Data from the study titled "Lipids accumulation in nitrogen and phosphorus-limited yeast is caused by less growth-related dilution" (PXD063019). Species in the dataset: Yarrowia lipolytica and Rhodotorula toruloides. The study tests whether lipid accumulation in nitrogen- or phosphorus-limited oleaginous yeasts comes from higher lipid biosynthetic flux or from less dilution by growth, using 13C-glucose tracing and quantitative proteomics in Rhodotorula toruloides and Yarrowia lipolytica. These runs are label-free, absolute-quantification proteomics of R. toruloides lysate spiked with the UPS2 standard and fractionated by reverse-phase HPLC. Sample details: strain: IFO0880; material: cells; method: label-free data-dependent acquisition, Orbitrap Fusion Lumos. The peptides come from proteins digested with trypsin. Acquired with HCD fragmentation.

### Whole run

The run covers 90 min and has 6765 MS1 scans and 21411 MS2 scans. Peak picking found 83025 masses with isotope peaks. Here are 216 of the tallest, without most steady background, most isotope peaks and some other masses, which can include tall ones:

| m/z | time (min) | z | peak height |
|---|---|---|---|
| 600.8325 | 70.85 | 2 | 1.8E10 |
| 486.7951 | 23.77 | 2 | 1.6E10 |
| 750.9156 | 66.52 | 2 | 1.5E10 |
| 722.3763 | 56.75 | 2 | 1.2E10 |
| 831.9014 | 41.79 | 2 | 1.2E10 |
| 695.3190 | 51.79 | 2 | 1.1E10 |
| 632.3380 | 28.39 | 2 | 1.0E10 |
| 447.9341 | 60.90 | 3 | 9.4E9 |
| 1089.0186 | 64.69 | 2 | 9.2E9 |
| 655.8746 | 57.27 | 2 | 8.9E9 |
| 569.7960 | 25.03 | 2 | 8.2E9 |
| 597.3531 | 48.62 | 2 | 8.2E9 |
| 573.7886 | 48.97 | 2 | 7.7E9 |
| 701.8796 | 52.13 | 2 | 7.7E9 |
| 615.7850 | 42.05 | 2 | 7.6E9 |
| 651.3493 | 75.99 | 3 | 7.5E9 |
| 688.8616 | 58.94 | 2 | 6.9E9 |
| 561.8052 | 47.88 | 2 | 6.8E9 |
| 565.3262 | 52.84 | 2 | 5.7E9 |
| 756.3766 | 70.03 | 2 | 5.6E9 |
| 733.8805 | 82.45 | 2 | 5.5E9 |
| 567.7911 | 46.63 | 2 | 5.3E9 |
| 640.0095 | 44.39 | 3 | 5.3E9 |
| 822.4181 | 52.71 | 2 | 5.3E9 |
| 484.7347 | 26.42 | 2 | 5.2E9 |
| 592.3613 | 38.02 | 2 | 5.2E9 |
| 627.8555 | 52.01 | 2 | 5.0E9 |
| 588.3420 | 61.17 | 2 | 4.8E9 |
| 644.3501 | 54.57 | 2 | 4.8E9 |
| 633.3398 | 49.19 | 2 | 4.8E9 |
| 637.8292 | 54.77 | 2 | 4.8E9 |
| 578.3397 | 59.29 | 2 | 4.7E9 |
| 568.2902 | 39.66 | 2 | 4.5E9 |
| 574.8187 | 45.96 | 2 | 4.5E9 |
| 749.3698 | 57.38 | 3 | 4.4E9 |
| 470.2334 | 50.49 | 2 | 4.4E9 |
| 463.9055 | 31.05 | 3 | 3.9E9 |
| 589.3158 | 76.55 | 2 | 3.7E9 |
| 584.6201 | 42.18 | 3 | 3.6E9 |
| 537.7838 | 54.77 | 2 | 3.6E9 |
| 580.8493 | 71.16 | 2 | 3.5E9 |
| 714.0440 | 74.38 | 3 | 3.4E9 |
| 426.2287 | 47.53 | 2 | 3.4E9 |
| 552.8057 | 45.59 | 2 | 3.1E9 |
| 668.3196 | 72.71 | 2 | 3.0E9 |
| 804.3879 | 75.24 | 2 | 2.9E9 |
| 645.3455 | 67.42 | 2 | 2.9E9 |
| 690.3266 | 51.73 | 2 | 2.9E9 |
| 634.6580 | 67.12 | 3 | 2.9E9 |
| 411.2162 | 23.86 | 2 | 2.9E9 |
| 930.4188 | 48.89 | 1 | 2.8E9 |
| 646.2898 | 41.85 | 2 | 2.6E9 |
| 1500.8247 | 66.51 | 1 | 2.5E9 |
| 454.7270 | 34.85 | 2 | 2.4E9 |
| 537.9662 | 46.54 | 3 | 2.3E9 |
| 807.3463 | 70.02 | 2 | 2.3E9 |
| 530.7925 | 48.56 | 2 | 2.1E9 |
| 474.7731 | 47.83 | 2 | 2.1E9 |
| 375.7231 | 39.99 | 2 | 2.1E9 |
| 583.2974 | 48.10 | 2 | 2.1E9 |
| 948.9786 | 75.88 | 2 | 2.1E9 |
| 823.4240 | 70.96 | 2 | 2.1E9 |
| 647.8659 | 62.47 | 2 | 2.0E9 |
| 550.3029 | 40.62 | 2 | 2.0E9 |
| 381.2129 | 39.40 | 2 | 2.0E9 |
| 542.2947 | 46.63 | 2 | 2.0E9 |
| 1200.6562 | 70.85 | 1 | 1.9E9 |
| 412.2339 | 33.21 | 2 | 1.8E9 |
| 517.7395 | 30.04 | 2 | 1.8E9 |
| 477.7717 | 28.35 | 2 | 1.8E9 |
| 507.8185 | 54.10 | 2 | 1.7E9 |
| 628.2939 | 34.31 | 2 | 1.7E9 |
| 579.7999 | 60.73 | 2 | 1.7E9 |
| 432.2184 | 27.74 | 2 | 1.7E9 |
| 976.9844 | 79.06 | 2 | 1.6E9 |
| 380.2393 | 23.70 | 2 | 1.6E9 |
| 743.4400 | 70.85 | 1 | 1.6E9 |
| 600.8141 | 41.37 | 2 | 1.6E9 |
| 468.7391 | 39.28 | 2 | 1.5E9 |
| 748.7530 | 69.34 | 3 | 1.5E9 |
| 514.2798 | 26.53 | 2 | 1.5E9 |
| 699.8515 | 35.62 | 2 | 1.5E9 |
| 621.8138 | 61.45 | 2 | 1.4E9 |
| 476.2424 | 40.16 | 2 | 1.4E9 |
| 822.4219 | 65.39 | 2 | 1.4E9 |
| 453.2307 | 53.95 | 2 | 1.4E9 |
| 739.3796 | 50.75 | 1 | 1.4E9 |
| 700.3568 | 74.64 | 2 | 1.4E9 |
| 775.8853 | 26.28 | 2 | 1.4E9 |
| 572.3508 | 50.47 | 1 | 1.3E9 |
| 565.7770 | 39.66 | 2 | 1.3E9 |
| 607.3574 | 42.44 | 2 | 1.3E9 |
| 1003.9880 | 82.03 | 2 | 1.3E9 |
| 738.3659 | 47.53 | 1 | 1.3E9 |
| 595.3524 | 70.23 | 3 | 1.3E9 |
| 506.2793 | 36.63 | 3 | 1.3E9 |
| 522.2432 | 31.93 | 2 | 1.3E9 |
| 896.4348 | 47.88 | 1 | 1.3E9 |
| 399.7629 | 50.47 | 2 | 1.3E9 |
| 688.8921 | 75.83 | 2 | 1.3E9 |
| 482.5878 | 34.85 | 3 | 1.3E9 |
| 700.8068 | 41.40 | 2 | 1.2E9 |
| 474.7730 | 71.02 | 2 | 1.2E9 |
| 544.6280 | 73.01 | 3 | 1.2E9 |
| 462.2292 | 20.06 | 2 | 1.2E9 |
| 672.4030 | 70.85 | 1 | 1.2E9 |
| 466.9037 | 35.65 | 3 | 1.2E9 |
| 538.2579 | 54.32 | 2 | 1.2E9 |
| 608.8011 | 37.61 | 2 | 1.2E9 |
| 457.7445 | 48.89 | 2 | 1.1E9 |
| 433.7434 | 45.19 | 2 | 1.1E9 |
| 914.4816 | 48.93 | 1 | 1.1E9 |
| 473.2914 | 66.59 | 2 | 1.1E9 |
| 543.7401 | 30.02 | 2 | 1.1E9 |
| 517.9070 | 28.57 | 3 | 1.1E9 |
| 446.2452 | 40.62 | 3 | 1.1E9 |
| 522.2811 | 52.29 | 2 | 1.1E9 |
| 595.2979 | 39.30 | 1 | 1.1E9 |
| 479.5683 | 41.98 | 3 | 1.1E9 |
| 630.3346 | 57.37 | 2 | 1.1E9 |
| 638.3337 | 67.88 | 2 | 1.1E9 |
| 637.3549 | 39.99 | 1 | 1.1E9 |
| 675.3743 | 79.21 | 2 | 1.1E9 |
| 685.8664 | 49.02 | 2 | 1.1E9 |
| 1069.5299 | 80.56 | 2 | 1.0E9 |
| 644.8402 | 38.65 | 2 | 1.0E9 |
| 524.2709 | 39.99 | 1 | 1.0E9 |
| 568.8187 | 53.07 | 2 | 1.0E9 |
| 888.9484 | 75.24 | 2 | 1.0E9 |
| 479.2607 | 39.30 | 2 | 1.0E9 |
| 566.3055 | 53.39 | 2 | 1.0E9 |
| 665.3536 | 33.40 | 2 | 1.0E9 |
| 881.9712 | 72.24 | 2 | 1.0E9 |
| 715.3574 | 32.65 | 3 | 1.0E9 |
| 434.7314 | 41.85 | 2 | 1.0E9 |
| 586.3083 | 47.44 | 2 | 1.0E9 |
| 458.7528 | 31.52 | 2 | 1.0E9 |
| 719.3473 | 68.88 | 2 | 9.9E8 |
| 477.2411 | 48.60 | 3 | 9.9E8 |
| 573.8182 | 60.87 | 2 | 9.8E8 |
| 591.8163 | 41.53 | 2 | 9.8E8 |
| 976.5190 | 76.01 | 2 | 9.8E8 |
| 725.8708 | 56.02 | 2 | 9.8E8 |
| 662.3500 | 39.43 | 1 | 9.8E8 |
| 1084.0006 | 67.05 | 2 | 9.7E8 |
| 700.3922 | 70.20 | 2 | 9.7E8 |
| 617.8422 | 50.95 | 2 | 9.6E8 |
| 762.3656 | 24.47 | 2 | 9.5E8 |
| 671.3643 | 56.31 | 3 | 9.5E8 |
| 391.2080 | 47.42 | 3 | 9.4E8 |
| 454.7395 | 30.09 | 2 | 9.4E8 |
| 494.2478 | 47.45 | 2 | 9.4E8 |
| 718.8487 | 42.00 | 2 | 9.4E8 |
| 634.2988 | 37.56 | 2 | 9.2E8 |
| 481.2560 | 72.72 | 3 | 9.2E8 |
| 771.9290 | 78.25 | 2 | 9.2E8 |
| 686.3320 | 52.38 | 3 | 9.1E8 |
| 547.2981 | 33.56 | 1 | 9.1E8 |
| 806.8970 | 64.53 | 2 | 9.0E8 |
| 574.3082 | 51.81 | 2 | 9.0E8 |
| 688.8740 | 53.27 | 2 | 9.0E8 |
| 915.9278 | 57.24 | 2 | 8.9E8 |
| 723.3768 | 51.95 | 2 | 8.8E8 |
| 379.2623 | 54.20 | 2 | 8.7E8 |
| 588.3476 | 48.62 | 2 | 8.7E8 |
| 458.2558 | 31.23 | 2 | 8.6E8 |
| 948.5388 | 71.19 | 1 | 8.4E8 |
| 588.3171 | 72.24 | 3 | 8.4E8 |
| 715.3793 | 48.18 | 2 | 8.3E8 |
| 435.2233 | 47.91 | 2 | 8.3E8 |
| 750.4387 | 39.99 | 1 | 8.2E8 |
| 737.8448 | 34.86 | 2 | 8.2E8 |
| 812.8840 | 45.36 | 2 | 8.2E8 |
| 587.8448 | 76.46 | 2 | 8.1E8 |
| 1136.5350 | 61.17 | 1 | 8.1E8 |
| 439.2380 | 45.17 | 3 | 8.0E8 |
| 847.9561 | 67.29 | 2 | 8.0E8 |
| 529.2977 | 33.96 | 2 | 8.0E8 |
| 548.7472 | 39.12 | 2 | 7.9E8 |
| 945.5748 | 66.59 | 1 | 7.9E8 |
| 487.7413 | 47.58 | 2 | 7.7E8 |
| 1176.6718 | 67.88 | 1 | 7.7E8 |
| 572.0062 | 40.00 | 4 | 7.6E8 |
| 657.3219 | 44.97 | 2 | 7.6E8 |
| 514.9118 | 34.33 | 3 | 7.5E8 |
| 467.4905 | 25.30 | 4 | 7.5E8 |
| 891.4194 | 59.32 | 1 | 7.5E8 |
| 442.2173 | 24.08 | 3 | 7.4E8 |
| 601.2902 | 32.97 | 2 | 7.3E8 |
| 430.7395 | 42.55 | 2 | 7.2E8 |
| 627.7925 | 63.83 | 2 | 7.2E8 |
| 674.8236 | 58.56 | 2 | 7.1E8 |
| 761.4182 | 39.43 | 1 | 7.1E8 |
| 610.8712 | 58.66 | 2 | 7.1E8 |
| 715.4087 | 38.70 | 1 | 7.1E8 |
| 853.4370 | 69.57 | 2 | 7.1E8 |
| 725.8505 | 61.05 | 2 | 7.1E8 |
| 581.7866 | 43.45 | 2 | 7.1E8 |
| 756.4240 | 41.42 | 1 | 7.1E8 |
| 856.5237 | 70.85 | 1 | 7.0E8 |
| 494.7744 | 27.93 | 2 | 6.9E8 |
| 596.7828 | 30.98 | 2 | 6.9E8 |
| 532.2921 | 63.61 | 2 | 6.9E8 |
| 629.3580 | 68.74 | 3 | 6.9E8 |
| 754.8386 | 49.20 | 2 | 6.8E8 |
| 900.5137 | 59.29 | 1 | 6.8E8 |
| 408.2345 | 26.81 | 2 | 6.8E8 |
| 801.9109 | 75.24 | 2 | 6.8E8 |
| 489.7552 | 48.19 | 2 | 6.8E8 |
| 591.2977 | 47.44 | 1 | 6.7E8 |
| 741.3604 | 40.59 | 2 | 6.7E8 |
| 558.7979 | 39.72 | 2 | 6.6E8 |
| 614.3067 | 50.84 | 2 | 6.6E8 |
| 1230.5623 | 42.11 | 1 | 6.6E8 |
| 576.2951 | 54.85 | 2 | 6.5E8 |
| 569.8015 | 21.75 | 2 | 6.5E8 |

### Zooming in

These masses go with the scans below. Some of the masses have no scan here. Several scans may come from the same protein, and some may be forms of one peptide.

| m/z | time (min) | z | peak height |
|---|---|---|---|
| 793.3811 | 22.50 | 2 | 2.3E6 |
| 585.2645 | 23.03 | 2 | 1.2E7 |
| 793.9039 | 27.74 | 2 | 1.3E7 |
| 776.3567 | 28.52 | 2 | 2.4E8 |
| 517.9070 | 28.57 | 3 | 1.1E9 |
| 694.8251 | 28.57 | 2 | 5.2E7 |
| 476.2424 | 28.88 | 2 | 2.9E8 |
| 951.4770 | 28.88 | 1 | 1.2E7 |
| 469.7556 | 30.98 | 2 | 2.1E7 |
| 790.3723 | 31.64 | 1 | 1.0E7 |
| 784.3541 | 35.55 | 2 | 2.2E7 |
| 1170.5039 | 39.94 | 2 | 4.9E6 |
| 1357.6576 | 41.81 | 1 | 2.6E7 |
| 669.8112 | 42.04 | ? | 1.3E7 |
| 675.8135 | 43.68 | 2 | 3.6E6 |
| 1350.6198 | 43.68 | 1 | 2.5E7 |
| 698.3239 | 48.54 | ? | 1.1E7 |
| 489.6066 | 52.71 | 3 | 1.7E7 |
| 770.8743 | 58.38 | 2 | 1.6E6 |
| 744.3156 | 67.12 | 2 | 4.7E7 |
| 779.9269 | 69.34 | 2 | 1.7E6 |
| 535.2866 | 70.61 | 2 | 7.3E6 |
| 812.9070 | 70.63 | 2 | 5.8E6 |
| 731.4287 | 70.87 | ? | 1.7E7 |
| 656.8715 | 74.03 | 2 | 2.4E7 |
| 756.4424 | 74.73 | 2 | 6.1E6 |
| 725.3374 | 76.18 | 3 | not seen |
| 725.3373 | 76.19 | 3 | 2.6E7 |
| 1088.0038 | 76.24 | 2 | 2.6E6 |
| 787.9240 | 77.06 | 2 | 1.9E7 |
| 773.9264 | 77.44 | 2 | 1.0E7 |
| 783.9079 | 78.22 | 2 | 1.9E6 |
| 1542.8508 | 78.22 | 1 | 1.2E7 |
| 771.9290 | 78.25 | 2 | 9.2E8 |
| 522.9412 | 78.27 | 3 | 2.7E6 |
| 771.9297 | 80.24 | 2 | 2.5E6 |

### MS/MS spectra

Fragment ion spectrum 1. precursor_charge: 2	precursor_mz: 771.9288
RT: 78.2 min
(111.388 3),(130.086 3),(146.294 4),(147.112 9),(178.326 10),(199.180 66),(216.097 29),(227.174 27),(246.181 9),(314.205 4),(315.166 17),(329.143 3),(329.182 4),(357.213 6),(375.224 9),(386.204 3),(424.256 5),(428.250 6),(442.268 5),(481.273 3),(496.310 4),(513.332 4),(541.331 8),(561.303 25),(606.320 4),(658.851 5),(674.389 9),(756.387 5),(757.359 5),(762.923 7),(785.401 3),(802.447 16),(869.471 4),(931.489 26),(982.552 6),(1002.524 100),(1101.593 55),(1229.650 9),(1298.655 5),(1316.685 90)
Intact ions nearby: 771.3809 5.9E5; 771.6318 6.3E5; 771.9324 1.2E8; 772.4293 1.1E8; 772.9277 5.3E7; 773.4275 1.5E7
What each peak is: 147.112 [y1], 246.181 [y2], 375.224 [y3], 561.303 [y4], 674.389 [y5], 802.447 [y6], 931.489 [y7], 1002.524 [y8], 1101.593 [y9], 1229.650 [y10], 1316.685 [y11], 658.851 [y11^2], 227.174 [b2], 314.205 [b3], 442.268 [b4], 541.331 [b5], 869.471 [b8], 982.552 [b9], 130.086 [y1-NH3], 357.213 [y3-H2O], 606.320 [y10-H2O^2], 1298.655 [y11-H2O], 424.256 [b4-H2O], 199.180 [a2], 762.923 [precursor-H2O^2], 216.097 [int SQ], 315.166 [int SQV], 329.143 [int AEQ], 329.182 [int ISQ], 386.204 [int SQVA], 428.250 [int ISQV]
Peptide call: LISQVAEQLWEVK (confident, 99%)

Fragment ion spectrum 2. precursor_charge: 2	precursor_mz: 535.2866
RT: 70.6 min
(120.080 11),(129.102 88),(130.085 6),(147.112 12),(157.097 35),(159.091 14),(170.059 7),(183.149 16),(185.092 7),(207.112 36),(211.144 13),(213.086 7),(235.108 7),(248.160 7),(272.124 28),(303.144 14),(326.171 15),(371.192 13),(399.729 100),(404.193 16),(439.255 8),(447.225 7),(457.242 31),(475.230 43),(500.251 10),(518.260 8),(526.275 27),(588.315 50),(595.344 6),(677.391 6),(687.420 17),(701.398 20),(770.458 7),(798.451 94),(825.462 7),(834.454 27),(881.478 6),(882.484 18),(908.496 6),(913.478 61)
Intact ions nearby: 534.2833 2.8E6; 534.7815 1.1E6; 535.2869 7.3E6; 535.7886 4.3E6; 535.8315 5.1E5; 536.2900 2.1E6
What each peak is: 303.144 [y2], 404.193 [y3], 475.230 [y4], 588.315 [y5], 701.398 [y6], 798.451 [y7], 399.729 [y7^2], 913.478 [y8], 457.242 [y8^2], 157.097 [b2], 272.124 [b3], 595.344 [b6], 129.102 [a2], 183.149 [int PL-CO], 185.092 [int DP-CO], 211.144 [int PL], 213.086 [int DP], 326.171 [int DPL], 439.255 [int DPLL], 120.080 [imm F]
Peptide call: GVDPLLATHF (confident, 99%)

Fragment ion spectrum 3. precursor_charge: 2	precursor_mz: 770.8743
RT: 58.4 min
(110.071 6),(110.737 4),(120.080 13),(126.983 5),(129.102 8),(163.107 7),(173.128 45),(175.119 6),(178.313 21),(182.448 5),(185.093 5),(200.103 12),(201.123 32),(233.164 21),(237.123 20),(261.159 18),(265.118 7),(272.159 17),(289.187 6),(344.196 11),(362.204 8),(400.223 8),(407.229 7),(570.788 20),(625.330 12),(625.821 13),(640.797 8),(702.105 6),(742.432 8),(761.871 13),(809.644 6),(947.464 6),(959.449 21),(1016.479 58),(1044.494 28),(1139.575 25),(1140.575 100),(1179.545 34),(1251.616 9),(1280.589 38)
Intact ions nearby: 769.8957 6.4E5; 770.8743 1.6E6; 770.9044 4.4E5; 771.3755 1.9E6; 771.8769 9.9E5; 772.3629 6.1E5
What each peak is: 175.119 [y1], 625.330 [y5], 959.449 [y8], 1016.479 [y9], 1179.545 [y10], 1280.589 [y11], 640.797 [y11^2], 261.159 [b2], 362.204 [b3], 344.196 [b3-H2O], 233.164 [a2], 761.871 [precursor-H2O^2], 120.080 [imm F]
Peptide call: FLTYGGNYSTYVR (confident, 99%)

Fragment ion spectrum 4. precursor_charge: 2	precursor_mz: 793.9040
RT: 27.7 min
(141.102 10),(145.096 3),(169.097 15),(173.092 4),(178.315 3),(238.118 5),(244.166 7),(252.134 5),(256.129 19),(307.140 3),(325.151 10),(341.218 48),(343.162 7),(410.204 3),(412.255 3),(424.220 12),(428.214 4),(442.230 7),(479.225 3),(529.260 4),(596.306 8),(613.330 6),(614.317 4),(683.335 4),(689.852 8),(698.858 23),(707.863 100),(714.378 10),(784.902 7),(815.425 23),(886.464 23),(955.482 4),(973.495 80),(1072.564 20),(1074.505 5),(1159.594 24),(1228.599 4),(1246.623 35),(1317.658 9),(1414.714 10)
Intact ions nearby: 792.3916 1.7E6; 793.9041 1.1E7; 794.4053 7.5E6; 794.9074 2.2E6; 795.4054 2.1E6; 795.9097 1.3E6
What each peak is: 244.166 [y2], 341.218 [y3], 412.255 [y4], 613.330 [y6], 714.378 [y7], 815.425 [y8], 886.464 [y9], 973.495 [y10], 1072.564 [y11], 1159.594 [y12], 1246.623 [y13], 1317.658 [y14], 1414.714 [y15], 707.863 [y15^2], 173.092 [b2], 428.214 [b5], 614.317 [b7], 955.482 [y10-H2O], 698.858 [y15-H2O^2], 252.134 [b3-H2O], 410.204 [b5-H2O], 596.306 [b7-H2O], 683.335 [b8-H2O], 145.096 [a2], 784.902 [precursor-H2O^2], 141.102 [int PA-CO], 169.097 [int PA], 238.118 [int PAS-H2O], 256.129 [int PAS], 343.162 [int PASS], 442.230 [int PASSV], 529.260 [int PASSVS]
Peptide call: ATPASSVSATTSNAPPK (confident, 99%)

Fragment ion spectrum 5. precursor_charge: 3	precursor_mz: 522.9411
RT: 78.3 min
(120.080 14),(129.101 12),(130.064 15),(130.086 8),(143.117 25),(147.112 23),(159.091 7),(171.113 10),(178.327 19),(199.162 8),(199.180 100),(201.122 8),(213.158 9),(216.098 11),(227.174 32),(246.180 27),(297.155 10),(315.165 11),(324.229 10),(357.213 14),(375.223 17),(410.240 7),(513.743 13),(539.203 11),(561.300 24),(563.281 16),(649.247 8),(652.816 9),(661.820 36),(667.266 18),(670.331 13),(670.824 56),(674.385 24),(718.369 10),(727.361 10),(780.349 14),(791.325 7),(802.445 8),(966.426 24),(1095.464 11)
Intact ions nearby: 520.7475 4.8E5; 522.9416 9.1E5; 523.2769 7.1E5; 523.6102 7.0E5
Against scan 1, this peptide measures about 23.96 Da heavier. The peaks in common include scan 1's b2, y1, y2, y3, y4, y5 and y6. Shifted by that mass, divided by the ion's charge: that scan's y11^2 to 670.824.
What each peak is: 147.112 [y1], 246.180 [y2], 375.223 [y3], 561.300 [y4], 674.385 [y5], 802.445 [y6], 513.743 [y8^2], 563.281 [y9^2], 670.824 [y11^2], 727.361 [y12^2], 227.174 [b2], 129.101 [y1-H2O], 130.086 [y1-NH3], 357.213 [y3-H2O], 661.820 [y11-H2O^2], 199.180 [a2], 143.117 [int VA-CO], 171.113 [int VA], 201.122 [int IS], 216.098 [int SQ], 297.155 [int SQV-H2O], 315.165 [int SQV], 159.091 [imm W]
Peptide call: LISQVAEQLWEVK with an aluminium ion in place of three protons (+23.958 Da) (unlocalised) (probable, 90%)

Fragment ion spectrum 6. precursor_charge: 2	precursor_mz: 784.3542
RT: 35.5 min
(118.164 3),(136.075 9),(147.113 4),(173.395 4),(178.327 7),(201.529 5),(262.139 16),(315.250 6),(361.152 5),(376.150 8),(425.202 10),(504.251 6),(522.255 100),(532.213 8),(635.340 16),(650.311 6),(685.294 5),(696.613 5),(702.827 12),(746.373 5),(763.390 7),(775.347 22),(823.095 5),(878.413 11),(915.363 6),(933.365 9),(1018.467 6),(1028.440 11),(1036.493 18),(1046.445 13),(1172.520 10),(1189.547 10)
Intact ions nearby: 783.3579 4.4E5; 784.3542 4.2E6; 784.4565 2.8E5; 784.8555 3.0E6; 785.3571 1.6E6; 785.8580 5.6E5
What each peak is: 147.113 [y1], 262.139 [y2], 425.202 [y3], 522.255 [y4], 635.340 [y5], 763.390 [y6], 1036.493 [y9], 1189.547 [y10], 702.827 [y12^2], 532.213 [b4], 933.365 [b8], 1046.445 [b9], 746.373 [y6-NH3], 1172.520 [y10-NH3], 361.152 [b3-H2O], 915.363 [b8-H2O], 1028.440 [b9-H2O], 775.347 [precursor-H2O^2], 376.150 [int PYD], 136.075 [imm Y]
Peptide call: YSQH[Oxidation]SADQLPYDK (probable, 90%)

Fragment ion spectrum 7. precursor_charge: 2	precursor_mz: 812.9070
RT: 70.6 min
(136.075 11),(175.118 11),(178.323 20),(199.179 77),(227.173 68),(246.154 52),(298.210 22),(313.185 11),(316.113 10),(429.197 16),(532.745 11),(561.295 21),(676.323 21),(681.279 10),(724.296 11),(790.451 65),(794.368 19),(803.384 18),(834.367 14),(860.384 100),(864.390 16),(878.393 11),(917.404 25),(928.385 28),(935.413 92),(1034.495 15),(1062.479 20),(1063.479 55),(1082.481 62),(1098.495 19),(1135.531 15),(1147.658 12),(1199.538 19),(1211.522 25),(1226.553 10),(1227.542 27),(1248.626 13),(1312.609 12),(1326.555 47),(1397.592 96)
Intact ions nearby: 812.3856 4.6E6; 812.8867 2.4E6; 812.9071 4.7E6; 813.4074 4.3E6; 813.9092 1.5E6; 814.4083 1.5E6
What each peak is: 724.296 [y6], 928.385 [y8], 1098.495 [y10], 1199.538 [y11], 1312.609 [y12], 313.185 [b4], 864.390 [y8-CH4SO], 1034.495 [y10-CH4SO], 1135.531 [y11-CH4SO], 1248.626 [y12-CH4SO]
Peptide call: AGAILTGLGFGPEM[Oxidation]M[Oxidation]K (probable, 90%)

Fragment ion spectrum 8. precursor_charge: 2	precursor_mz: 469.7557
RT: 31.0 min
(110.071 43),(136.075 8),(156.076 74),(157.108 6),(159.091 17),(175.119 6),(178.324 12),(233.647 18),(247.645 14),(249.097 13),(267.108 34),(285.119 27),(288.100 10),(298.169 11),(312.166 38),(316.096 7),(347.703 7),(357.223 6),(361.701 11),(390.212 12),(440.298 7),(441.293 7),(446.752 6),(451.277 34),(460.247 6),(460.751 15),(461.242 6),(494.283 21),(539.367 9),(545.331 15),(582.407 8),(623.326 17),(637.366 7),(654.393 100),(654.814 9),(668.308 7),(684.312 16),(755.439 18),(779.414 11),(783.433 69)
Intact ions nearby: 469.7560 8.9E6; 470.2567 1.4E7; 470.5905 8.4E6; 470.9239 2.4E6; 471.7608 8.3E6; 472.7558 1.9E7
What each peak is: 156.076 [y1], 285.119 [y2], 440.298 [b4], 539.367 [b5], 654.393 [b6], 783.433 [b7], 267.108 [y2-H2O], 637.366 [b6-NH3], 755.439 [a7], 460.751 [precursor-H2O^2], 461.242 [precursor-NH3^2], 110.071 [imm H]
Peptide call: RGLLVDEH (confident, 98%)

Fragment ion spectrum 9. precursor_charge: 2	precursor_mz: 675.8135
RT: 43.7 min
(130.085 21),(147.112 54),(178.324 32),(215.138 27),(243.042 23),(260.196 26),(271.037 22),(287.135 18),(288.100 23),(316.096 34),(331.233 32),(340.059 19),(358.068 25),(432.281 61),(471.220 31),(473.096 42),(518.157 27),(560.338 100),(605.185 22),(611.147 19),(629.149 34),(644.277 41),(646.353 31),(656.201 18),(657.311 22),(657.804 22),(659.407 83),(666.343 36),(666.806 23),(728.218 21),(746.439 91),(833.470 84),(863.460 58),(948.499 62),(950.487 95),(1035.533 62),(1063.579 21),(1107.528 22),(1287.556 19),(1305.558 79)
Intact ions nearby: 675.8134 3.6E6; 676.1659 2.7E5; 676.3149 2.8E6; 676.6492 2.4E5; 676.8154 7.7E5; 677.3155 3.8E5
What each peak is: 147.112 [y1], 260.196 [y2], 331.233 [y3], 432.281 [y4], 560.338 [y5], 659.407 [y6], 746.439 [y7], 833.470 [y8], 948.499 [y9], 1035.533 [y10], 316.096 [b2], 518.157 [b4], 605.185 [b5], 130.085 [y1-NH3], 288.100 [a2], 666.806 [precursor-H2O^2]
Peptide call: C[Nethylmaleimide]SSDSSVQTAIK (probable, 85%) or C[Nethylmaleimide]SSDSSVQTALK (unlikely, 10%)

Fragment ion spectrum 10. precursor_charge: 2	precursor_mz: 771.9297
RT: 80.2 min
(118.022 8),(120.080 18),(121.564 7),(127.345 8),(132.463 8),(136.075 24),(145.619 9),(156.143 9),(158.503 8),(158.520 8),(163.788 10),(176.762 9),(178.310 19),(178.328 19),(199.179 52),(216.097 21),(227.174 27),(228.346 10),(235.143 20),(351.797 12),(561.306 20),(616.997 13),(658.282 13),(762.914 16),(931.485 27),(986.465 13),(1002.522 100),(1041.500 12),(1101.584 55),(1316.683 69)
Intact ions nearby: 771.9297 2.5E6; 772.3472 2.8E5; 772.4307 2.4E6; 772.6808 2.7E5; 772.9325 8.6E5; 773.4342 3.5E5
Same precursor as scan 1, but 2 min later. The peaks in common include that scan's b2, y4, y7, y8, y9 and y11.
What each peak is: 561.306 [y4], 931.485 [y7], 1002.522 [y8], 1101.584 [y9], 1316.683 [y11], 227.174 [b2], 199.179 [a2], 762.914 [precursor-H2O^2], 216.097 [int SQ]
Peptide call: LISQVAEQLWEVK (probable, 90%)

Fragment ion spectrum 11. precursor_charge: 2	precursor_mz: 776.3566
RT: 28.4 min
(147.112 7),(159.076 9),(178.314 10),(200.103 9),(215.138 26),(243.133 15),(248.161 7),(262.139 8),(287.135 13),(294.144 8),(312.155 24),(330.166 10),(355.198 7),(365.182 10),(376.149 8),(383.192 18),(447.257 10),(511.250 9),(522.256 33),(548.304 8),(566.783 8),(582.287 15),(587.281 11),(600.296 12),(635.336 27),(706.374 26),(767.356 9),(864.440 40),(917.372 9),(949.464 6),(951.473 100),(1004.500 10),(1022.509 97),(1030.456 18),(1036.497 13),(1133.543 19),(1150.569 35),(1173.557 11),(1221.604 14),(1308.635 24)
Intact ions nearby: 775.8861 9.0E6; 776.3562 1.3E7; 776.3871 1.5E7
Relative to scan 6, this peptide measures about 16.00 Da lighter. Shared peaks include that scan's y1, y2, y4, y5 and y9. Moved by the same mass: that scan's b8 to 917.372, b9 to 1030.456, y10 to 1173.557.
What each peak is: 147.112 [y1], 262.139 [y2], 522.256 [y4], 635.336 [y5], 949.464 [y8], 1036.497 [y9], 1173.557 [y10], 587.281 [y10^2], 917.372 [b8], 1030.456 [b9], 767.356 [precursor-H2O^2], 376.149 [int PYD]
Peptide call: YSQHSADQLPYDK (confident, 99%)

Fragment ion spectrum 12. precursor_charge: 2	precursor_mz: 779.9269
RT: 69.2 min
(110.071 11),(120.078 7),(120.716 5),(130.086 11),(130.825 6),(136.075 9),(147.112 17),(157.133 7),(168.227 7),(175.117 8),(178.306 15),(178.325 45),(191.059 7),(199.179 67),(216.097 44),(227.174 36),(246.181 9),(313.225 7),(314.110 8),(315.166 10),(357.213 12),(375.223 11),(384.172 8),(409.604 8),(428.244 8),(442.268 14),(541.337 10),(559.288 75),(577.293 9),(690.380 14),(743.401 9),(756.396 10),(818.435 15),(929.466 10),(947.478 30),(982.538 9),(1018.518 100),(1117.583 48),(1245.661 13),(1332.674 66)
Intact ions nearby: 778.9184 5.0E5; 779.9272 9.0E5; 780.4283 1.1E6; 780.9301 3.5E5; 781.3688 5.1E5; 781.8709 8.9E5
Compared with scan 10, the neutral mass is about 15.99 Da heavier. The peaks in common include that scan's b2. Moved by the same mass: that scan's y4 to 577.293, y7 to 947.478, y8 to 1018.518, y9 to 1117.583, y11 to 1332.674.
What each peak is: 147.112 [y1], 246.181 [y2], 375.223 [y3], 577.293 [y4], 690.380 [y5], 818.435 [y6], 947.478 [y7], 1018.518 [y8], 1117.583 [y9], 559.288 [y9^2], 1245.661 [y10], 1332.674 [y11], 227.174 [b2], 442.268 [b4], 541.337 [b5], 982.538 [b9], 130.086 [y1-NH3], 357.213 [y3-H2O], 929.466 [y7-H2O], 199.179 [a2], 216.097 [int SQ], 315.166 [int SQV]
Peptide call: LISQVAEQLW[Oxidation]EVK (probable, 90%)

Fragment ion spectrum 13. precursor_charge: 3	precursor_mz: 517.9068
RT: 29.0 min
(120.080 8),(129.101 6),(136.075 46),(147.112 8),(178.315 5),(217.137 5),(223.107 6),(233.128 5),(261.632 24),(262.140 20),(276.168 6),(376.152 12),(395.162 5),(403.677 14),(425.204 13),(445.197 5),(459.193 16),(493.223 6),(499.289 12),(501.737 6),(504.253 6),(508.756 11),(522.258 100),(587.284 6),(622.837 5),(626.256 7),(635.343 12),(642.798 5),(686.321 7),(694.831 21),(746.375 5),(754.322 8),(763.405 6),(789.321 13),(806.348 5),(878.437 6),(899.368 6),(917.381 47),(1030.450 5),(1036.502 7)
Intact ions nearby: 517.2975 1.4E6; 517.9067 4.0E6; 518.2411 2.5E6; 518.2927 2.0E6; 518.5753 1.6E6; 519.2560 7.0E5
Same neutral mass as scan 11, in a different charge state. The peaks in common include that scan's b8, b9, y1, y2, y4, y5, y9 and y10^2.
What each peak is: 147.112 [y1], 262.140 [y2], 425.204 [y3], 522.258 [y4], 261.632 [y4^2], 635.343 [y5], 763.405 [y6], 878.437 [y7], 1036.502 [y9], 587.284 [y10^2], 694.831 [y12^2], 789.321 [b7], 395.162 [b7^2], 917.381 [b8], 459.193 [b8^2], 1030.450 [b9], 129.101 [y1-H2O], 504.253 [y4-H2O], 746.375 [y6-NH3], 642.798 [y11-NH3^2], 686.321 [y12-NH3^2], 899.368 [b8-H2O], 223.107 [a2], 376.152 [int PYD], 136.075 [imm Y]
Peptide call: YSQHSADQLPYDK (confident, 99%)

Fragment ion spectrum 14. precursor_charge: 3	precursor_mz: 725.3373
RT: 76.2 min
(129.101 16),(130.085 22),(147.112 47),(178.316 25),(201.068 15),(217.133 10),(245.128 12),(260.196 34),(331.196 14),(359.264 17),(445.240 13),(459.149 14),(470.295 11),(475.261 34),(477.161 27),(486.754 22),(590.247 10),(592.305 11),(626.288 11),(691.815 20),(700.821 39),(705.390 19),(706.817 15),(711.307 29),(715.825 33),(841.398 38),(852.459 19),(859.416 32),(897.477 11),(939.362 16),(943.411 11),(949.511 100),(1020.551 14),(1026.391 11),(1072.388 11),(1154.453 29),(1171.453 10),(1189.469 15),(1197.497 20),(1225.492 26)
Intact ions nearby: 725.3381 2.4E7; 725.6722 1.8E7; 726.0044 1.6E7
What each peak is: 147.112 [y1], 331.196 [y3], 445.240 [y4], 592.305 [y5], 705.390 [y6], 852.459 [y7], 949.511 [y8], 475.261 [y8^2], 1020.551 [y9], 711.307 [b5], 939.362 [b6], 1026.391 [b7], 1154.453 [b8], 1225.492 [b9], 129.101 [y1-H2O], 130.085 [y1-NH3], 1197.497 [a9], 217.133 [int PF-CO], 245.128 [int PF]
Peptide call: RYFDEC[Nethylmaleimide]SQAPFLFNPSK (confident, 99%)

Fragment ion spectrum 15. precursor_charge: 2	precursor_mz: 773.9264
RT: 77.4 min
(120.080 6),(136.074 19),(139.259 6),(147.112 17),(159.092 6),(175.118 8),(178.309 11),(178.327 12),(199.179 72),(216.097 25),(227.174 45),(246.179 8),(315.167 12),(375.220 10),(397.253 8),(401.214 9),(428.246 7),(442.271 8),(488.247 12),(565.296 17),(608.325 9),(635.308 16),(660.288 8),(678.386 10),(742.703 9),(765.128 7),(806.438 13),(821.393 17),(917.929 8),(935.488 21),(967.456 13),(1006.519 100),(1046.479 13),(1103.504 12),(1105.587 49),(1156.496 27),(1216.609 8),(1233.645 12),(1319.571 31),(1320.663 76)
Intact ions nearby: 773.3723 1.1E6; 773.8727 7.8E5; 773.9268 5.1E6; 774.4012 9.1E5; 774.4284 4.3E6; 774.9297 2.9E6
Against scan 10, the neutral mass is about 3.99 Da heavier. The peaks in common include scan 10's b2. Moved by the same mass: that scan's y4 to 565.296, y7 to 935.488, y8 to 1006.519, y9 to 1105.587, y11 to 1320.663.
What each peak is: 147.112 [y1], 246.179 [y2], 375.220 [y3], 565.296 [y4], 678.386 [y5], 806.438 [y6], 935.488 [y7], 1006.519 [y8], 1105.587 [y9], 1233.645 [y10], 1320.663 [y11], 227.174 [b2], 442.271 [b4], 1216.609 [y10-NH3], 608.325 [y10-H2O^2], 199.179 [a2], 216.097 [int SQ], 315.167 [int SQV], 428.246 [int ISQV], 159.092 [imm W]
Peptide call: LISQVAEQLW[Trp->Kynurenin]EVK (probable, 90%)

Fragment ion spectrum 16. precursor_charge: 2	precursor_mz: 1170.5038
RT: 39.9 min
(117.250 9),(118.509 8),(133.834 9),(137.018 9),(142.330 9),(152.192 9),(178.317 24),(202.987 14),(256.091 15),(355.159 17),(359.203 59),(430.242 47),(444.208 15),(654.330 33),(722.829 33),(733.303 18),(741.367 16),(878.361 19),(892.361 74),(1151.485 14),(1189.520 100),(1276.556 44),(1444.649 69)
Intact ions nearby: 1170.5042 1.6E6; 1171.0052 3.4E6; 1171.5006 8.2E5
What each peak is: 359.203 [y3], 430.242 [y4], 654.330 [y6], 741.367 [y7], 892.361 [y8], 1189.520 [y11], 1276.556 [y12], 1444.649 [y14], 722.829 [y14^2], 444.208 [b5], 733.303 [b8], 1151.485 [b12], 256.091 [b3-H2O], 355.159 [b4-H2O], 878.361 [b9-H2O]
Peptide call: DASVASSDYPASPTVC[Trioxidation]SSHAPSR (possible, 40%)

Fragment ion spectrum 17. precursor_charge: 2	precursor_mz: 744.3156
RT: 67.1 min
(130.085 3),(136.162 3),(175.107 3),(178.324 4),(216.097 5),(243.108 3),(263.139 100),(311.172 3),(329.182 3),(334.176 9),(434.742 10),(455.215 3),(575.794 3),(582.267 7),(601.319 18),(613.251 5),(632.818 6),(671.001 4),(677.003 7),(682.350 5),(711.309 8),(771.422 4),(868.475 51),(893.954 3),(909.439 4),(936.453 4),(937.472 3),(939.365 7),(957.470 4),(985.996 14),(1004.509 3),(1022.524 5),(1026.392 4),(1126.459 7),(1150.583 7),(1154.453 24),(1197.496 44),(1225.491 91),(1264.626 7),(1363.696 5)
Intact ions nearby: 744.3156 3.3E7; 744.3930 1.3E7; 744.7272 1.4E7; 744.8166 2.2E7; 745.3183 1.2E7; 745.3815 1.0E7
Compared with scan 14, this peptide measures about 686.37 Da lighter. Recurring here: that scan's b5, b6, b7, b8 and b9. Shifted by that mass: scan 14's y8 to 263.139 (y2 here), y9 to 334.176 (y3 here).
What each peak is: 263.139 [y2], 334.176 [y3], 582.267 [b4], 711.309 [b5], 939.365 [b6], 1026.392 [b7], 1154.453 [b8], 1225.491 [b9], 613.251 [b9^2], 1126.459 [a8], 1197.496 [a9], 216.097 [int SQ]
Peptide call: RYFDEC[Nethylmaleimide]SQAPF (confident, 99%)

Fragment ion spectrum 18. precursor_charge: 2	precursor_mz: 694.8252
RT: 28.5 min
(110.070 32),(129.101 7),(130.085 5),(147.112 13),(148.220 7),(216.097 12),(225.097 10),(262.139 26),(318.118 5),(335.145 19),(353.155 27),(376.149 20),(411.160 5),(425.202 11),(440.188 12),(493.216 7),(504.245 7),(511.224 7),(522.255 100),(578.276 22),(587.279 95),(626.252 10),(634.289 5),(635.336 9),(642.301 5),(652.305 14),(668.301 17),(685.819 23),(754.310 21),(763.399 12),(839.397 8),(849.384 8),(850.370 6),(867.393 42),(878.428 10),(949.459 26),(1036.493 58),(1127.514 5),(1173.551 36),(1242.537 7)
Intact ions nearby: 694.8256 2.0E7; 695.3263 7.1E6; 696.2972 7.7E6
Relative to scan 13, the neutral mass is about 163.06 Da lighter. The two peak together, so the shorter may have broken off the longer in the ion source. The peaks in common include that scan's y2, y3, y4, y5, y6, y7, y9 and y10^2. Moved by the same mass: scan 13's b7 to 626.252 (b6 here), b8 to 754.310 (b7 here), b9 to 867.393 (b8 here).
What each peak is: 147.112 [y1], 262.139 [y2], 425.202 [y3], 522.255 [y4], 635.336 [y5], 763.399 [y6], 878.428 [y7], 949.459 [y8], 1036.493 [y9], 1173.551 [y10], 587.279 [y10^2], 216.097 [b2], 353.155 [b3], 440.188 [b4], 511.224 [b5], 626.252 [b6], 754.310 [b7], 867.393 [b8], 1127.514 [b10], 1242.537 [b11], 129.101 [y1-H2O], 130.085 [y1-NH3], 504.245 [y4-H2O], 578.276 [y10-H2O^2], 642.301 [y11-H2O^2], 335.145 [b3-H2O], 493.216 [b5-H2O], 849.384 [b8-H2O], 850.370 [b8-NH3], 839.397 [a8], 685.819 [precursor-H2O^2], 225.097 [int HS], 376.149 [int PYD], 411.160 [int HSAD], 110.070 [imm H]
Peptide call: SQHSADQLPYDK (confident, 99%)

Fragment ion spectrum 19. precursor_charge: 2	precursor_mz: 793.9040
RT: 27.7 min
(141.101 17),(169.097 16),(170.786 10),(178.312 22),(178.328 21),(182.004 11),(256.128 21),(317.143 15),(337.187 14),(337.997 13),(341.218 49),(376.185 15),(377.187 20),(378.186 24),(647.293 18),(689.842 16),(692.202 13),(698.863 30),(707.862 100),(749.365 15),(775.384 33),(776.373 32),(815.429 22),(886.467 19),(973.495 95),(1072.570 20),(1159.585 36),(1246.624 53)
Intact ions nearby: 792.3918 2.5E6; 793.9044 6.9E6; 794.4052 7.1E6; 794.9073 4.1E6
Same precursor as scan 4 and at about the same time. Shared peaks include scan 4's y3, y8, y9, y10, y11, y12, y13 and y15^2.
What each peak is: 341.218 [y3], 815.429 [y8], 886.467 [y9], 973.495 [y10], 1072.570 [y11], 1159.585 [y12], 1246.624 [y13], 707.862 [y15^2], 698.863 [y15-H2O^2], 141.101 [int PA-CO], 169.097 [int PA], 256.128 [int PAS]
Peptide call: ATPASSVSATTSNAPPK (confident, 99%)

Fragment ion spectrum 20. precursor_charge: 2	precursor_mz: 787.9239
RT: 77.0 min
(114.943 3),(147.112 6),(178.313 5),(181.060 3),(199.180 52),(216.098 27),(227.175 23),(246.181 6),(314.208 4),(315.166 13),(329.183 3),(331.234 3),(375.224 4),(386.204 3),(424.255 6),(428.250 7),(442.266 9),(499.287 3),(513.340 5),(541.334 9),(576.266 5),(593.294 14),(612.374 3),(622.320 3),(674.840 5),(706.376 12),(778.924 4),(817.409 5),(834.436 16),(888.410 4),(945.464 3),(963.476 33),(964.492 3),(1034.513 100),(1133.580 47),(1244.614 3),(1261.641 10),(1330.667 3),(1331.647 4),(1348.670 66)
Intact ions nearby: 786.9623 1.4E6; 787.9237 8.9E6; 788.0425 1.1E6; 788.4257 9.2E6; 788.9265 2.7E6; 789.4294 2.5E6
Relative to scan 10, this peptide measures about 31.99 Da heavier. Recurring here: that scan's b2. Moved by the same mass: scan 10's y4 to 593.294, y7 to 963.476, y8 to 1034.513, y9 to 1133.580, y11 to 1348.670.
What each peak is: 147.112 [y1], 246.181 [y2], 375.224 [y3], 593.294 [y4], 706.376 [y5], 834.436 [y6], 963.476 [y7], 1034.513 [y8], 1133.580 [y9], 1261.641 [y10], 1348.670 [y11], 674.840 [y11^2], 227.175 [b2], 314.208 [b3], 442.266 [b4], 541.334 [b5], 612.374 [b6], 576.266 [y4-NH3], 817.409 [y6-NH3], 945.464 [y7-H2O], 1244.614 [y10-NH3], 622.320 [y10-H2O^2], 1330.667 [y11-H2O], 1331.647 [y11-NH3], 424.255 [b4-H2O], 199.180 [a2], 513.340 [a5], 778.924 [precursor-H2O^2], 216.098 [int SQ], 315.166 [int SQV], 329.183 [int ISQ], 386.204 [int SQVA], 428.250 [int ISQV]
Peptide call: LISQVAEQLW[Dioxidation]EVK (probable, 90%)

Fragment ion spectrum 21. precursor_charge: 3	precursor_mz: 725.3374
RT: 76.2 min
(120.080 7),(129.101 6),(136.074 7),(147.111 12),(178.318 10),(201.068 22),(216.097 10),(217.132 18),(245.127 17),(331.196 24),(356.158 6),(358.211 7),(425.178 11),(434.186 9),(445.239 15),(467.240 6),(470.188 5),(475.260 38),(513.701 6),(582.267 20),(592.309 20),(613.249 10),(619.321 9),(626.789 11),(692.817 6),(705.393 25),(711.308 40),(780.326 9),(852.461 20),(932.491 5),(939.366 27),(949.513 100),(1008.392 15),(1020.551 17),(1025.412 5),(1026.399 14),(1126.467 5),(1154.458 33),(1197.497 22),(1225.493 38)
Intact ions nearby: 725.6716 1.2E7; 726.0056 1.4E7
Same precursor as scan 14 and at about the same time. The peaks in common include scan 14's y3, y4, y5, y6, y7, y8, y8^2 and y9.
What each peak is: 147.111 [y1], 331.196 [y3], 445.239 [y4], 592.309 [y5], 705.393 [y6], 852.461 [y7], 949.513 [y8], 475.260 [y8^2], 1020.551 [y9], 467.240 [b3], 582.267 [b4], 711.308 [b5], 356.158 [b5^2], 939.366 [b6], 470.188 [b6^2], 1026.399 [b7], 513.701 [b7^2], 1154.458 [b8], 1225.493 [b9], 613.249 [b9^2], 129.101 [y1-H2O], 932.491 [y8-NH3], 1008.392 [b7-H2O], 1126.467 [a8], 1197.497 [a9], 216.097 [int SQ], 217.132 [int PF-CO], 245.127 [int PF], 358.211 [int PFL], 619.321 [int PFLFN], 120.080 [imm F], 136.074 [imm Y]
Peptide call: RYFDEC[Nethylmaleimide]SQAPFLFNPSK (confident, 99%)

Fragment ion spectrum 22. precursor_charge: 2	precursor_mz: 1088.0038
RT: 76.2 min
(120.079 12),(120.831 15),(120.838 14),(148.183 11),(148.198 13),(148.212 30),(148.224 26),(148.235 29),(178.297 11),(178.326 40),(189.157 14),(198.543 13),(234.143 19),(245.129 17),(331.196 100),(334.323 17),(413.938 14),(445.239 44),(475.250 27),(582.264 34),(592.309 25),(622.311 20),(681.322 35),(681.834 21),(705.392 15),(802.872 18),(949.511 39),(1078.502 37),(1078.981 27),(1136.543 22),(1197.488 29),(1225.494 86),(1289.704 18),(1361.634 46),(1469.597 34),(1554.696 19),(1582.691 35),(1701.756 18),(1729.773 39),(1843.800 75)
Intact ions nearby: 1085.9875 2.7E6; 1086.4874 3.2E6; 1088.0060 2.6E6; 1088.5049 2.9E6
What each peak is: 234.143 [y2], 331.196 [y3], 445.239 [y4], 592.309 [y5], 705.392 [y6], 949.511 [y8], 582.264 [b4], 1225.494 [b9], 1469.597 [b11], 1582.691 [b12], 1729.773 [b13], 1843.800 [b14], 1197.488 [a9], 1554.696 [a12], 1701.756 [a13], 1078.502 [precursor-H2O^2], 1078.981 [precursor-NH3^2], 245.129 [int PF], 120.079 [imm F]
Peptide call: RYFDEC[Nethylmaleimide]SQAPFLFNPSK with an M+1 precursor (probable, 90%)

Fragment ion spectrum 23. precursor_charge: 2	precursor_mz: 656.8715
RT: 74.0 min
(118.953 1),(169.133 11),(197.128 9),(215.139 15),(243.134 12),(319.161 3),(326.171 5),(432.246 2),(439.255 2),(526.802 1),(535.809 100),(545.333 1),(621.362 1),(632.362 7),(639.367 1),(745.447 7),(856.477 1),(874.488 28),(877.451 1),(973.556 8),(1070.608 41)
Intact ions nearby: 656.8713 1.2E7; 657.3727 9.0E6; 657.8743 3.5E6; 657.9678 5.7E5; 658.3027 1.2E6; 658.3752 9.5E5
What each peak is: 319.161 [y3], 432.246 [y4], 545.333 [y5], 632.362 [y6], 745.447 [y7], 874.488 [y8], 973.556 [y9], 1070.608 [y10], 535.809 [y10^2], 243.134 [b2], 439.255 [b4], 856.477 [y8-H2O], 526.802 [y10-H2O^2], 215.139 [a2], 169.133 [int PV-CO], 197.128 [int PV], 326.171 [int EPV], 639.367 [int PVEISL]
Peptide call: LEPVEISLLGDK (confident, 99%)

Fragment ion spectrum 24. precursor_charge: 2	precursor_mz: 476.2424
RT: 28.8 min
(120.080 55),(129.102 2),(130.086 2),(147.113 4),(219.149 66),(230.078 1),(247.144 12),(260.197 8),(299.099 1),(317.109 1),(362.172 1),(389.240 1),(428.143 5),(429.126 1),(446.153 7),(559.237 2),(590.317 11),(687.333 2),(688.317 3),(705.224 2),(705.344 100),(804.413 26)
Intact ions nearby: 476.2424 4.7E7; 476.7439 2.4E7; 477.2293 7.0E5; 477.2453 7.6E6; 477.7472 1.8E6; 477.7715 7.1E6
What each peak is: 147.113 [y1], 260.197 [y2], 389.240 [y3], 590.317 [y5], 705.344 [y6], 804.413 [y7], 247.144 [b2], 362.172 [b3], 129.102 [y1-H2O], 130.086 [y1-NH3], 687.333 [y6-H2O], 688.317 [y6-NH3], 219.149 [a2], 230.078 [int DN], 299.099 [int DNS-H2O], 317.109 [int DNS], 446.153 [int DNSE], 120.080 [imm F]
Peptide call: FVDNSEIK (confident, 99%)

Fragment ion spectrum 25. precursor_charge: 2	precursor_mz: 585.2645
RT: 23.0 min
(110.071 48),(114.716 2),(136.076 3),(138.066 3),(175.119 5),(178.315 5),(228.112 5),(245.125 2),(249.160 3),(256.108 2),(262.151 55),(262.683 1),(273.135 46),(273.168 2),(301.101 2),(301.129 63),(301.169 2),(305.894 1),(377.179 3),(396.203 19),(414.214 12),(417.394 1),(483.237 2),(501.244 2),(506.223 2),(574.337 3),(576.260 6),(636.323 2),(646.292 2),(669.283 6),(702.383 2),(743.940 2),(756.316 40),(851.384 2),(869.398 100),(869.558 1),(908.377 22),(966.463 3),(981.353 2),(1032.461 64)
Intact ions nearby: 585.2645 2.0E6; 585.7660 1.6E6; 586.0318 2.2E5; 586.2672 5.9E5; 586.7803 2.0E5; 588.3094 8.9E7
What each peak is: 175.119 [y1], 262.151 [y2], 377.179 [y3], 506.223 [y4], 669.283 [y5], 756.316 [y6], 869.398 [y7], 1032.461 [y8], 301.129 [b2], 414.214 [b3], 501.244 [b4], 908.377 [b7], 245.125 [y2-NH3], 851.384 [y7-H2O], 396.203 [b3-H2O], 483.237 [b4-H2O], 646.292 [b5-H2O], 273.135 [a2], 576.260 [precursor-H2O^2], 110.071 [imm H], 136.076 [imm Y]
Peptide call: HYISYEDSR (confident, 99%)

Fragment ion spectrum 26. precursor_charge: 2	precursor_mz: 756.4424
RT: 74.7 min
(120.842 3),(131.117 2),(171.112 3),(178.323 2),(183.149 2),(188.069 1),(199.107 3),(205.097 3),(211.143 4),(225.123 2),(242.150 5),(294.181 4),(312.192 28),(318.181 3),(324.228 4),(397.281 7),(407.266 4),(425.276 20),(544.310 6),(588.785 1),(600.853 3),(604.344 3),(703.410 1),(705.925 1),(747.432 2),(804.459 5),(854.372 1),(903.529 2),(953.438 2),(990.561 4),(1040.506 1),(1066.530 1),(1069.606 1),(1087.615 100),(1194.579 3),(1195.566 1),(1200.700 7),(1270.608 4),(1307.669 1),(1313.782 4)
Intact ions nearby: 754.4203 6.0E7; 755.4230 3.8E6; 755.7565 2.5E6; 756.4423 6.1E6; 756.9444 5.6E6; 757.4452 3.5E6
What each peak is: 604.344 [y6], 703.410 [y7], 804.459 [y8], 903.529 [y9], 990.561 [y10], 1087.615 [y11], 544.310 [y11^2], 1200.700 [y12], 600.853 [y12^2], 1313.782 [y13], 705.925 [y14^2], 199.107 [b2], 312.192 [b3], 425.276 [b4], 1069.606 [y11-H2O], 294.181 [b3-H2O], 407.266 [b4-H2O], 171.112 [a2], 397.281 [a4], 183.149 [int PL-CO], 211.143 [int PL], 324.228 [int PLL]
Peptide call: TPLLPSVTVGTLSAR (confident, 99%)

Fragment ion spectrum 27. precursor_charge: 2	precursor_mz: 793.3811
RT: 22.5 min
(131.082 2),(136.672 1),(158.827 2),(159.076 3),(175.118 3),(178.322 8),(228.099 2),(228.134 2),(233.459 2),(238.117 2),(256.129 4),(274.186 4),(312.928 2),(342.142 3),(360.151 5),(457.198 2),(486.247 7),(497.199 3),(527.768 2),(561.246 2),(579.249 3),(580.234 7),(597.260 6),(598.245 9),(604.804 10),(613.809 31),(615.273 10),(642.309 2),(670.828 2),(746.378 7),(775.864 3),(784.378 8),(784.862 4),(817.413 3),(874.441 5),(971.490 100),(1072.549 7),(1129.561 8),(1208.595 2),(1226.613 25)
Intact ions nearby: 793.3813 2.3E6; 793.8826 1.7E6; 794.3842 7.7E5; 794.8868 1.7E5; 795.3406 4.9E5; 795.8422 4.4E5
What each peak is: 175.118 [y1], 274.186 [y2], 746.378 [y7], 817.413 [y8], 874.441 [y9], 971.490 [y10], 486.247 [y10^2], 1072.549 [y11], 1129.561 [y12], 1226.613 [y13], 613.809 [y13^2], 670.828 [y14^2], 159.076 [b2], 360.151 [b4], 457.198 [b5], 615.273 [b7], 527.768 [y11-H2O^2], 1208.595 [y13-H2O], 604.804 [y13-H2O^2], 228.099 [b3-H2O], 342.142 [b4-H2O], 497.199 [b6-NH3], 597.260 [b7-H2O], 598.245 [b7-NH3], 131.082 [a2], 784.378 [precursor-H2O^2], 784.862 [precursor-NH3^2], 238.117 [int PGT-H2O], 256.129 [int PGT]
Peptide call: ASSNPGTPGAGASQEVR (confident, 99%)

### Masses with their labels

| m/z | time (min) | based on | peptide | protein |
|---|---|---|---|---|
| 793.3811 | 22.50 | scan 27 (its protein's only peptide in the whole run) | ASSNPGTPGAGASQEVR | Mediator of RNA polymerase II transcription subunit 18 (A0A2S9ZXS3) (rests on one peptide) |
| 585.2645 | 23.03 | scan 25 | HYISYEDSR | BY PROTMAP: gi|472582650|gb|EMS20328.1| glycoside hydrolase family 18 protein [Rhodosporidium toruloides NP11] gi|647399029|emb|CDR43393.1| RHTO0S08e01332g1_1 [Rhodosporidium toruloides] (A0A0K3CAX9) |
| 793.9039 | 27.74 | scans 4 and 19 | ATPASSVSATTSNAPPK | NADH:ubiquinone reductase (non-electrogenic) (A0A061AL67) |
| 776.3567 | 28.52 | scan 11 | YSQHSADQLPYDK | RHTO0S02e05600g1_1 (A0A061AHT5) |
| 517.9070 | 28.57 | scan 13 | YSQHSADQLPYDK | RHTO0S02e05600g1_1 (A0A061AHT5) |
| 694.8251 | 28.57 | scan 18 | SQHSADQLPYDK | RHTO0S02e05600g1_1 (A0A061AHT5) |
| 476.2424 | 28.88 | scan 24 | FVDNSEIK | NADH:ubiquinone reductase (non-electrogenic) (A0A061AL67) |
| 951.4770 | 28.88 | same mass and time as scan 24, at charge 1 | FVDNSEIK | NADH:ubiquinone reductase (non-electrogenic) (A0A061AL67) |
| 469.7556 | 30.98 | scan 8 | RGLLVDEH | NADH:ubiquinone reductase (non-electrogenic) (A0A061AL67) |
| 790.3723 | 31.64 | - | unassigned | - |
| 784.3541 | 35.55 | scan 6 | YSQH[Oxidation]SADQLPYDK | RHTO0S02e05600g1_1 (A0A061AHT5) |
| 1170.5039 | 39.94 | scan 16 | DASVASSDYPASPTVC[Trioxidation]SSHAPSR (only a guess) | Glutamate--cysteine ligase (A0A0K3CD10), if the peptide is right |
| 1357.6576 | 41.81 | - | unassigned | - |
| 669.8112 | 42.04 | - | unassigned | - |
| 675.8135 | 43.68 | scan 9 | C[Nethylmaleimide]SSDSSVQTAIK | BY PROTMAP: gi|472582650|gb|EMS20328.1| glycoside hydrolase family 18 protein [Rhodosporidium toruloides NP11] gi|647399029|emb|CDR43393.1| RHTO0S08e01332g1_1 [Rhodosporidium toruloides] (A0A0K3CAX9) |
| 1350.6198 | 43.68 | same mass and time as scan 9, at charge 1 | C[Nethylmaleimide]SSDSSVQTAIK | BY PROTMAP: gi|472582650|gb|EMS20328.1| glycoside hydrolase family 18 protein [Rhodosporidium toruloides NP11] gi|647399029|emb|CDR43393.1| RHTO0S08e01332g1_1 [Rhodosporidium toruloides] (A0A0K3CAX9) |
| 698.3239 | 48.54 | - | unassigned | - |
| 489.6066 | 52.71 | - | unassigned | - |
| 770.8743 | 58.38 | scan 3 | FLTYGGNYSTYVR | RHTO0S02e05600g1_1 (A0A061AHT5) |
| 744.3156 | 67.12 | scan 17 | RYFDEC[Nethylmaleimide]SQAPF | BY PROTMAP: gi|472582650|gb|EMS20328.1| glycoside hydrolase family 18 protein [Rhodosporidium toruloides NP11] gi|647399029|emb|CDR43393.1| RHTO0S08e01332g1_1 [Rhodosporidium toruloides] (A0A0K3CAX9) |
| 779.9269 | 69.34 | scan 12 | LISQVAEQLW[Oxidation]EVK | RHTO0S02e05600g1_1 (A0A061AHT5) |
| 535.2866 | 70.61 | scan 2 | GVDPLLATHF | Glutamate--cysteine ligase (A0A0K3CD10) |
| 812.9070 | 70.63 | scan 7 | AGAILTGLGFGPEM[Oxidation]M[Oxidation]K | RHTO0S02e05600g1_1 (A0A061AHT5) |
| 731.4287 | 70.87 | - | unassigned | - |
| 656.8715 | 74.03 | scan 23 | LEPVEISLLGDK | Cytosol aminopeptidase family, catalytic domain-domain containing protein (A0A2T0AFA6) |
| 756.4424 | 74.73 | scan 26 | TPLLPSVTVGTLSAR | NADH:ubiquinone reductase (non-electrogenic) (A0A061AL67) |
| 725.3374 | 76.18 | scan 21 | RYFDEC[Nethylmaleimide]SQAPFLFNPSK | BY PROTMAP: gi|472582650|gb|EMS20328.1| glycoside hydrolase family 18 protein [Rhodosporidium toruloides NP11] gi|647399029|emb|CDR43393.1| RHTO0S08e01332g1_1 [Rhodosporidium toruloides] (A0A0K3CAX9) |
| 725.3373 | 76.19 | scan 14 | RYFDEC[Nethylmaleimide]SQAPFLFNPSK | BY PROTMAP: gi|472582650|gb|EMS20328.1| glycoside hydrolase family 18 protein [Rhodosporidium toruloides NP11] gi|647399029|emb|CDR43393.1| RHTO0S08e01332g1_1 [Rhodosporidium toruloides] (A0A0K3CAX9) |
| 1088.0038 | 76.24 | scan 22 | RYFDEC[Nethylmaleimide]SQAPFLFNPSK with an M+1 precursor | BY PROTMAP: gi|472582650|gb|EMS20328.1| glycoside hydrolase family 18 protein [Rhodosporidium toruloides NP11] gi|647399029|emb|CDR43393.1| RHTO0S08e01332g1_1 [Rhodosporidium toruloides] (A0A0K3CAX9) |
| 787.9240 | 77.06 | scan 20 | LISQVAEQLW[Dioxidation]EVK | RHTO0S02e05600g1_1 (A0A061AHT5) |
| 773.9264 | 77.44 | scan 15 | LISQVAEQLW[Trp->Kynurenin]EVK | RHTO0S02e05600g1_1 (A0A061AHT5) |
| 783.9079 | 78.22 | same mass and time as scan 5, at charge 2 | LISQVAEQLWEVK, carrying an aluminium ion in place of three protons (+23.958 Da) at an undetermined site | RHTO0S02e05600g1_1 (A0A061AHT5) |
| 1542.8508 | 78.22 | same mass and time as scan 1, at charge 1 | LISQVAEQLWEVK | RHTO0S02e05600g1_1 (A0A061AHT5) |
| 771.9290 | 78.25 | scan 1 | LISQVAEQLWEVK | RHTO0S02e05600g1_1 (A0A061AHT5) |
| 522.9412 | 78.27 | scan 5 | LISQVAEQLWEVK with an aluminium ion in place of three protons (+23.958 Da); the site is not settled | RHTO0S02e05600g1_1 (A0A061AHT5) |
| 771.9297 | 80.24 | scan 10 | LISQVAEQLWEVK | RHTO0S02e05600g1_1 (A0A061AHT5) |

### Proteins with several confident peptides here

- Scans 1, 3, 5, 6, 7, 10, 11, 12, 13, 15, 18 and 20: 5 peptides of RHTO0S02e05600g1_1 (RHTO0S_02e05600g, A0A061AHT5). These scans cover residues 204-219, 300-312, 462-474 and 575-587 of its 629 residues.
- Scans 4, 8, 19, 24 and 26: 4 peptides of NADH:ubiquinone reductase (non-electrogenic) (RHTO0S_03e08020g, A0A061AL67). These scans cover residues 66-82, 182-196, 232-239 and 438-445 of its 597 residues.
- Scans 9, 14, 17, 21, 22 and 25: 4 peptides of BY PROTMAP: gi|472582650|gb|EMS20328.1| glycoside hydrolase family 18 protein [Rhodosporidium toruloides NP11] gi|647399029|emb|CDR43393.1| RHTO0S08e01332g1_1 [Rhodosporidium toruloides] (FGENESH: predicted gene_5.310, A0A0K3CAX9). These scans cover residues 229-240, 342-358 and 360-368 of its 420 residues.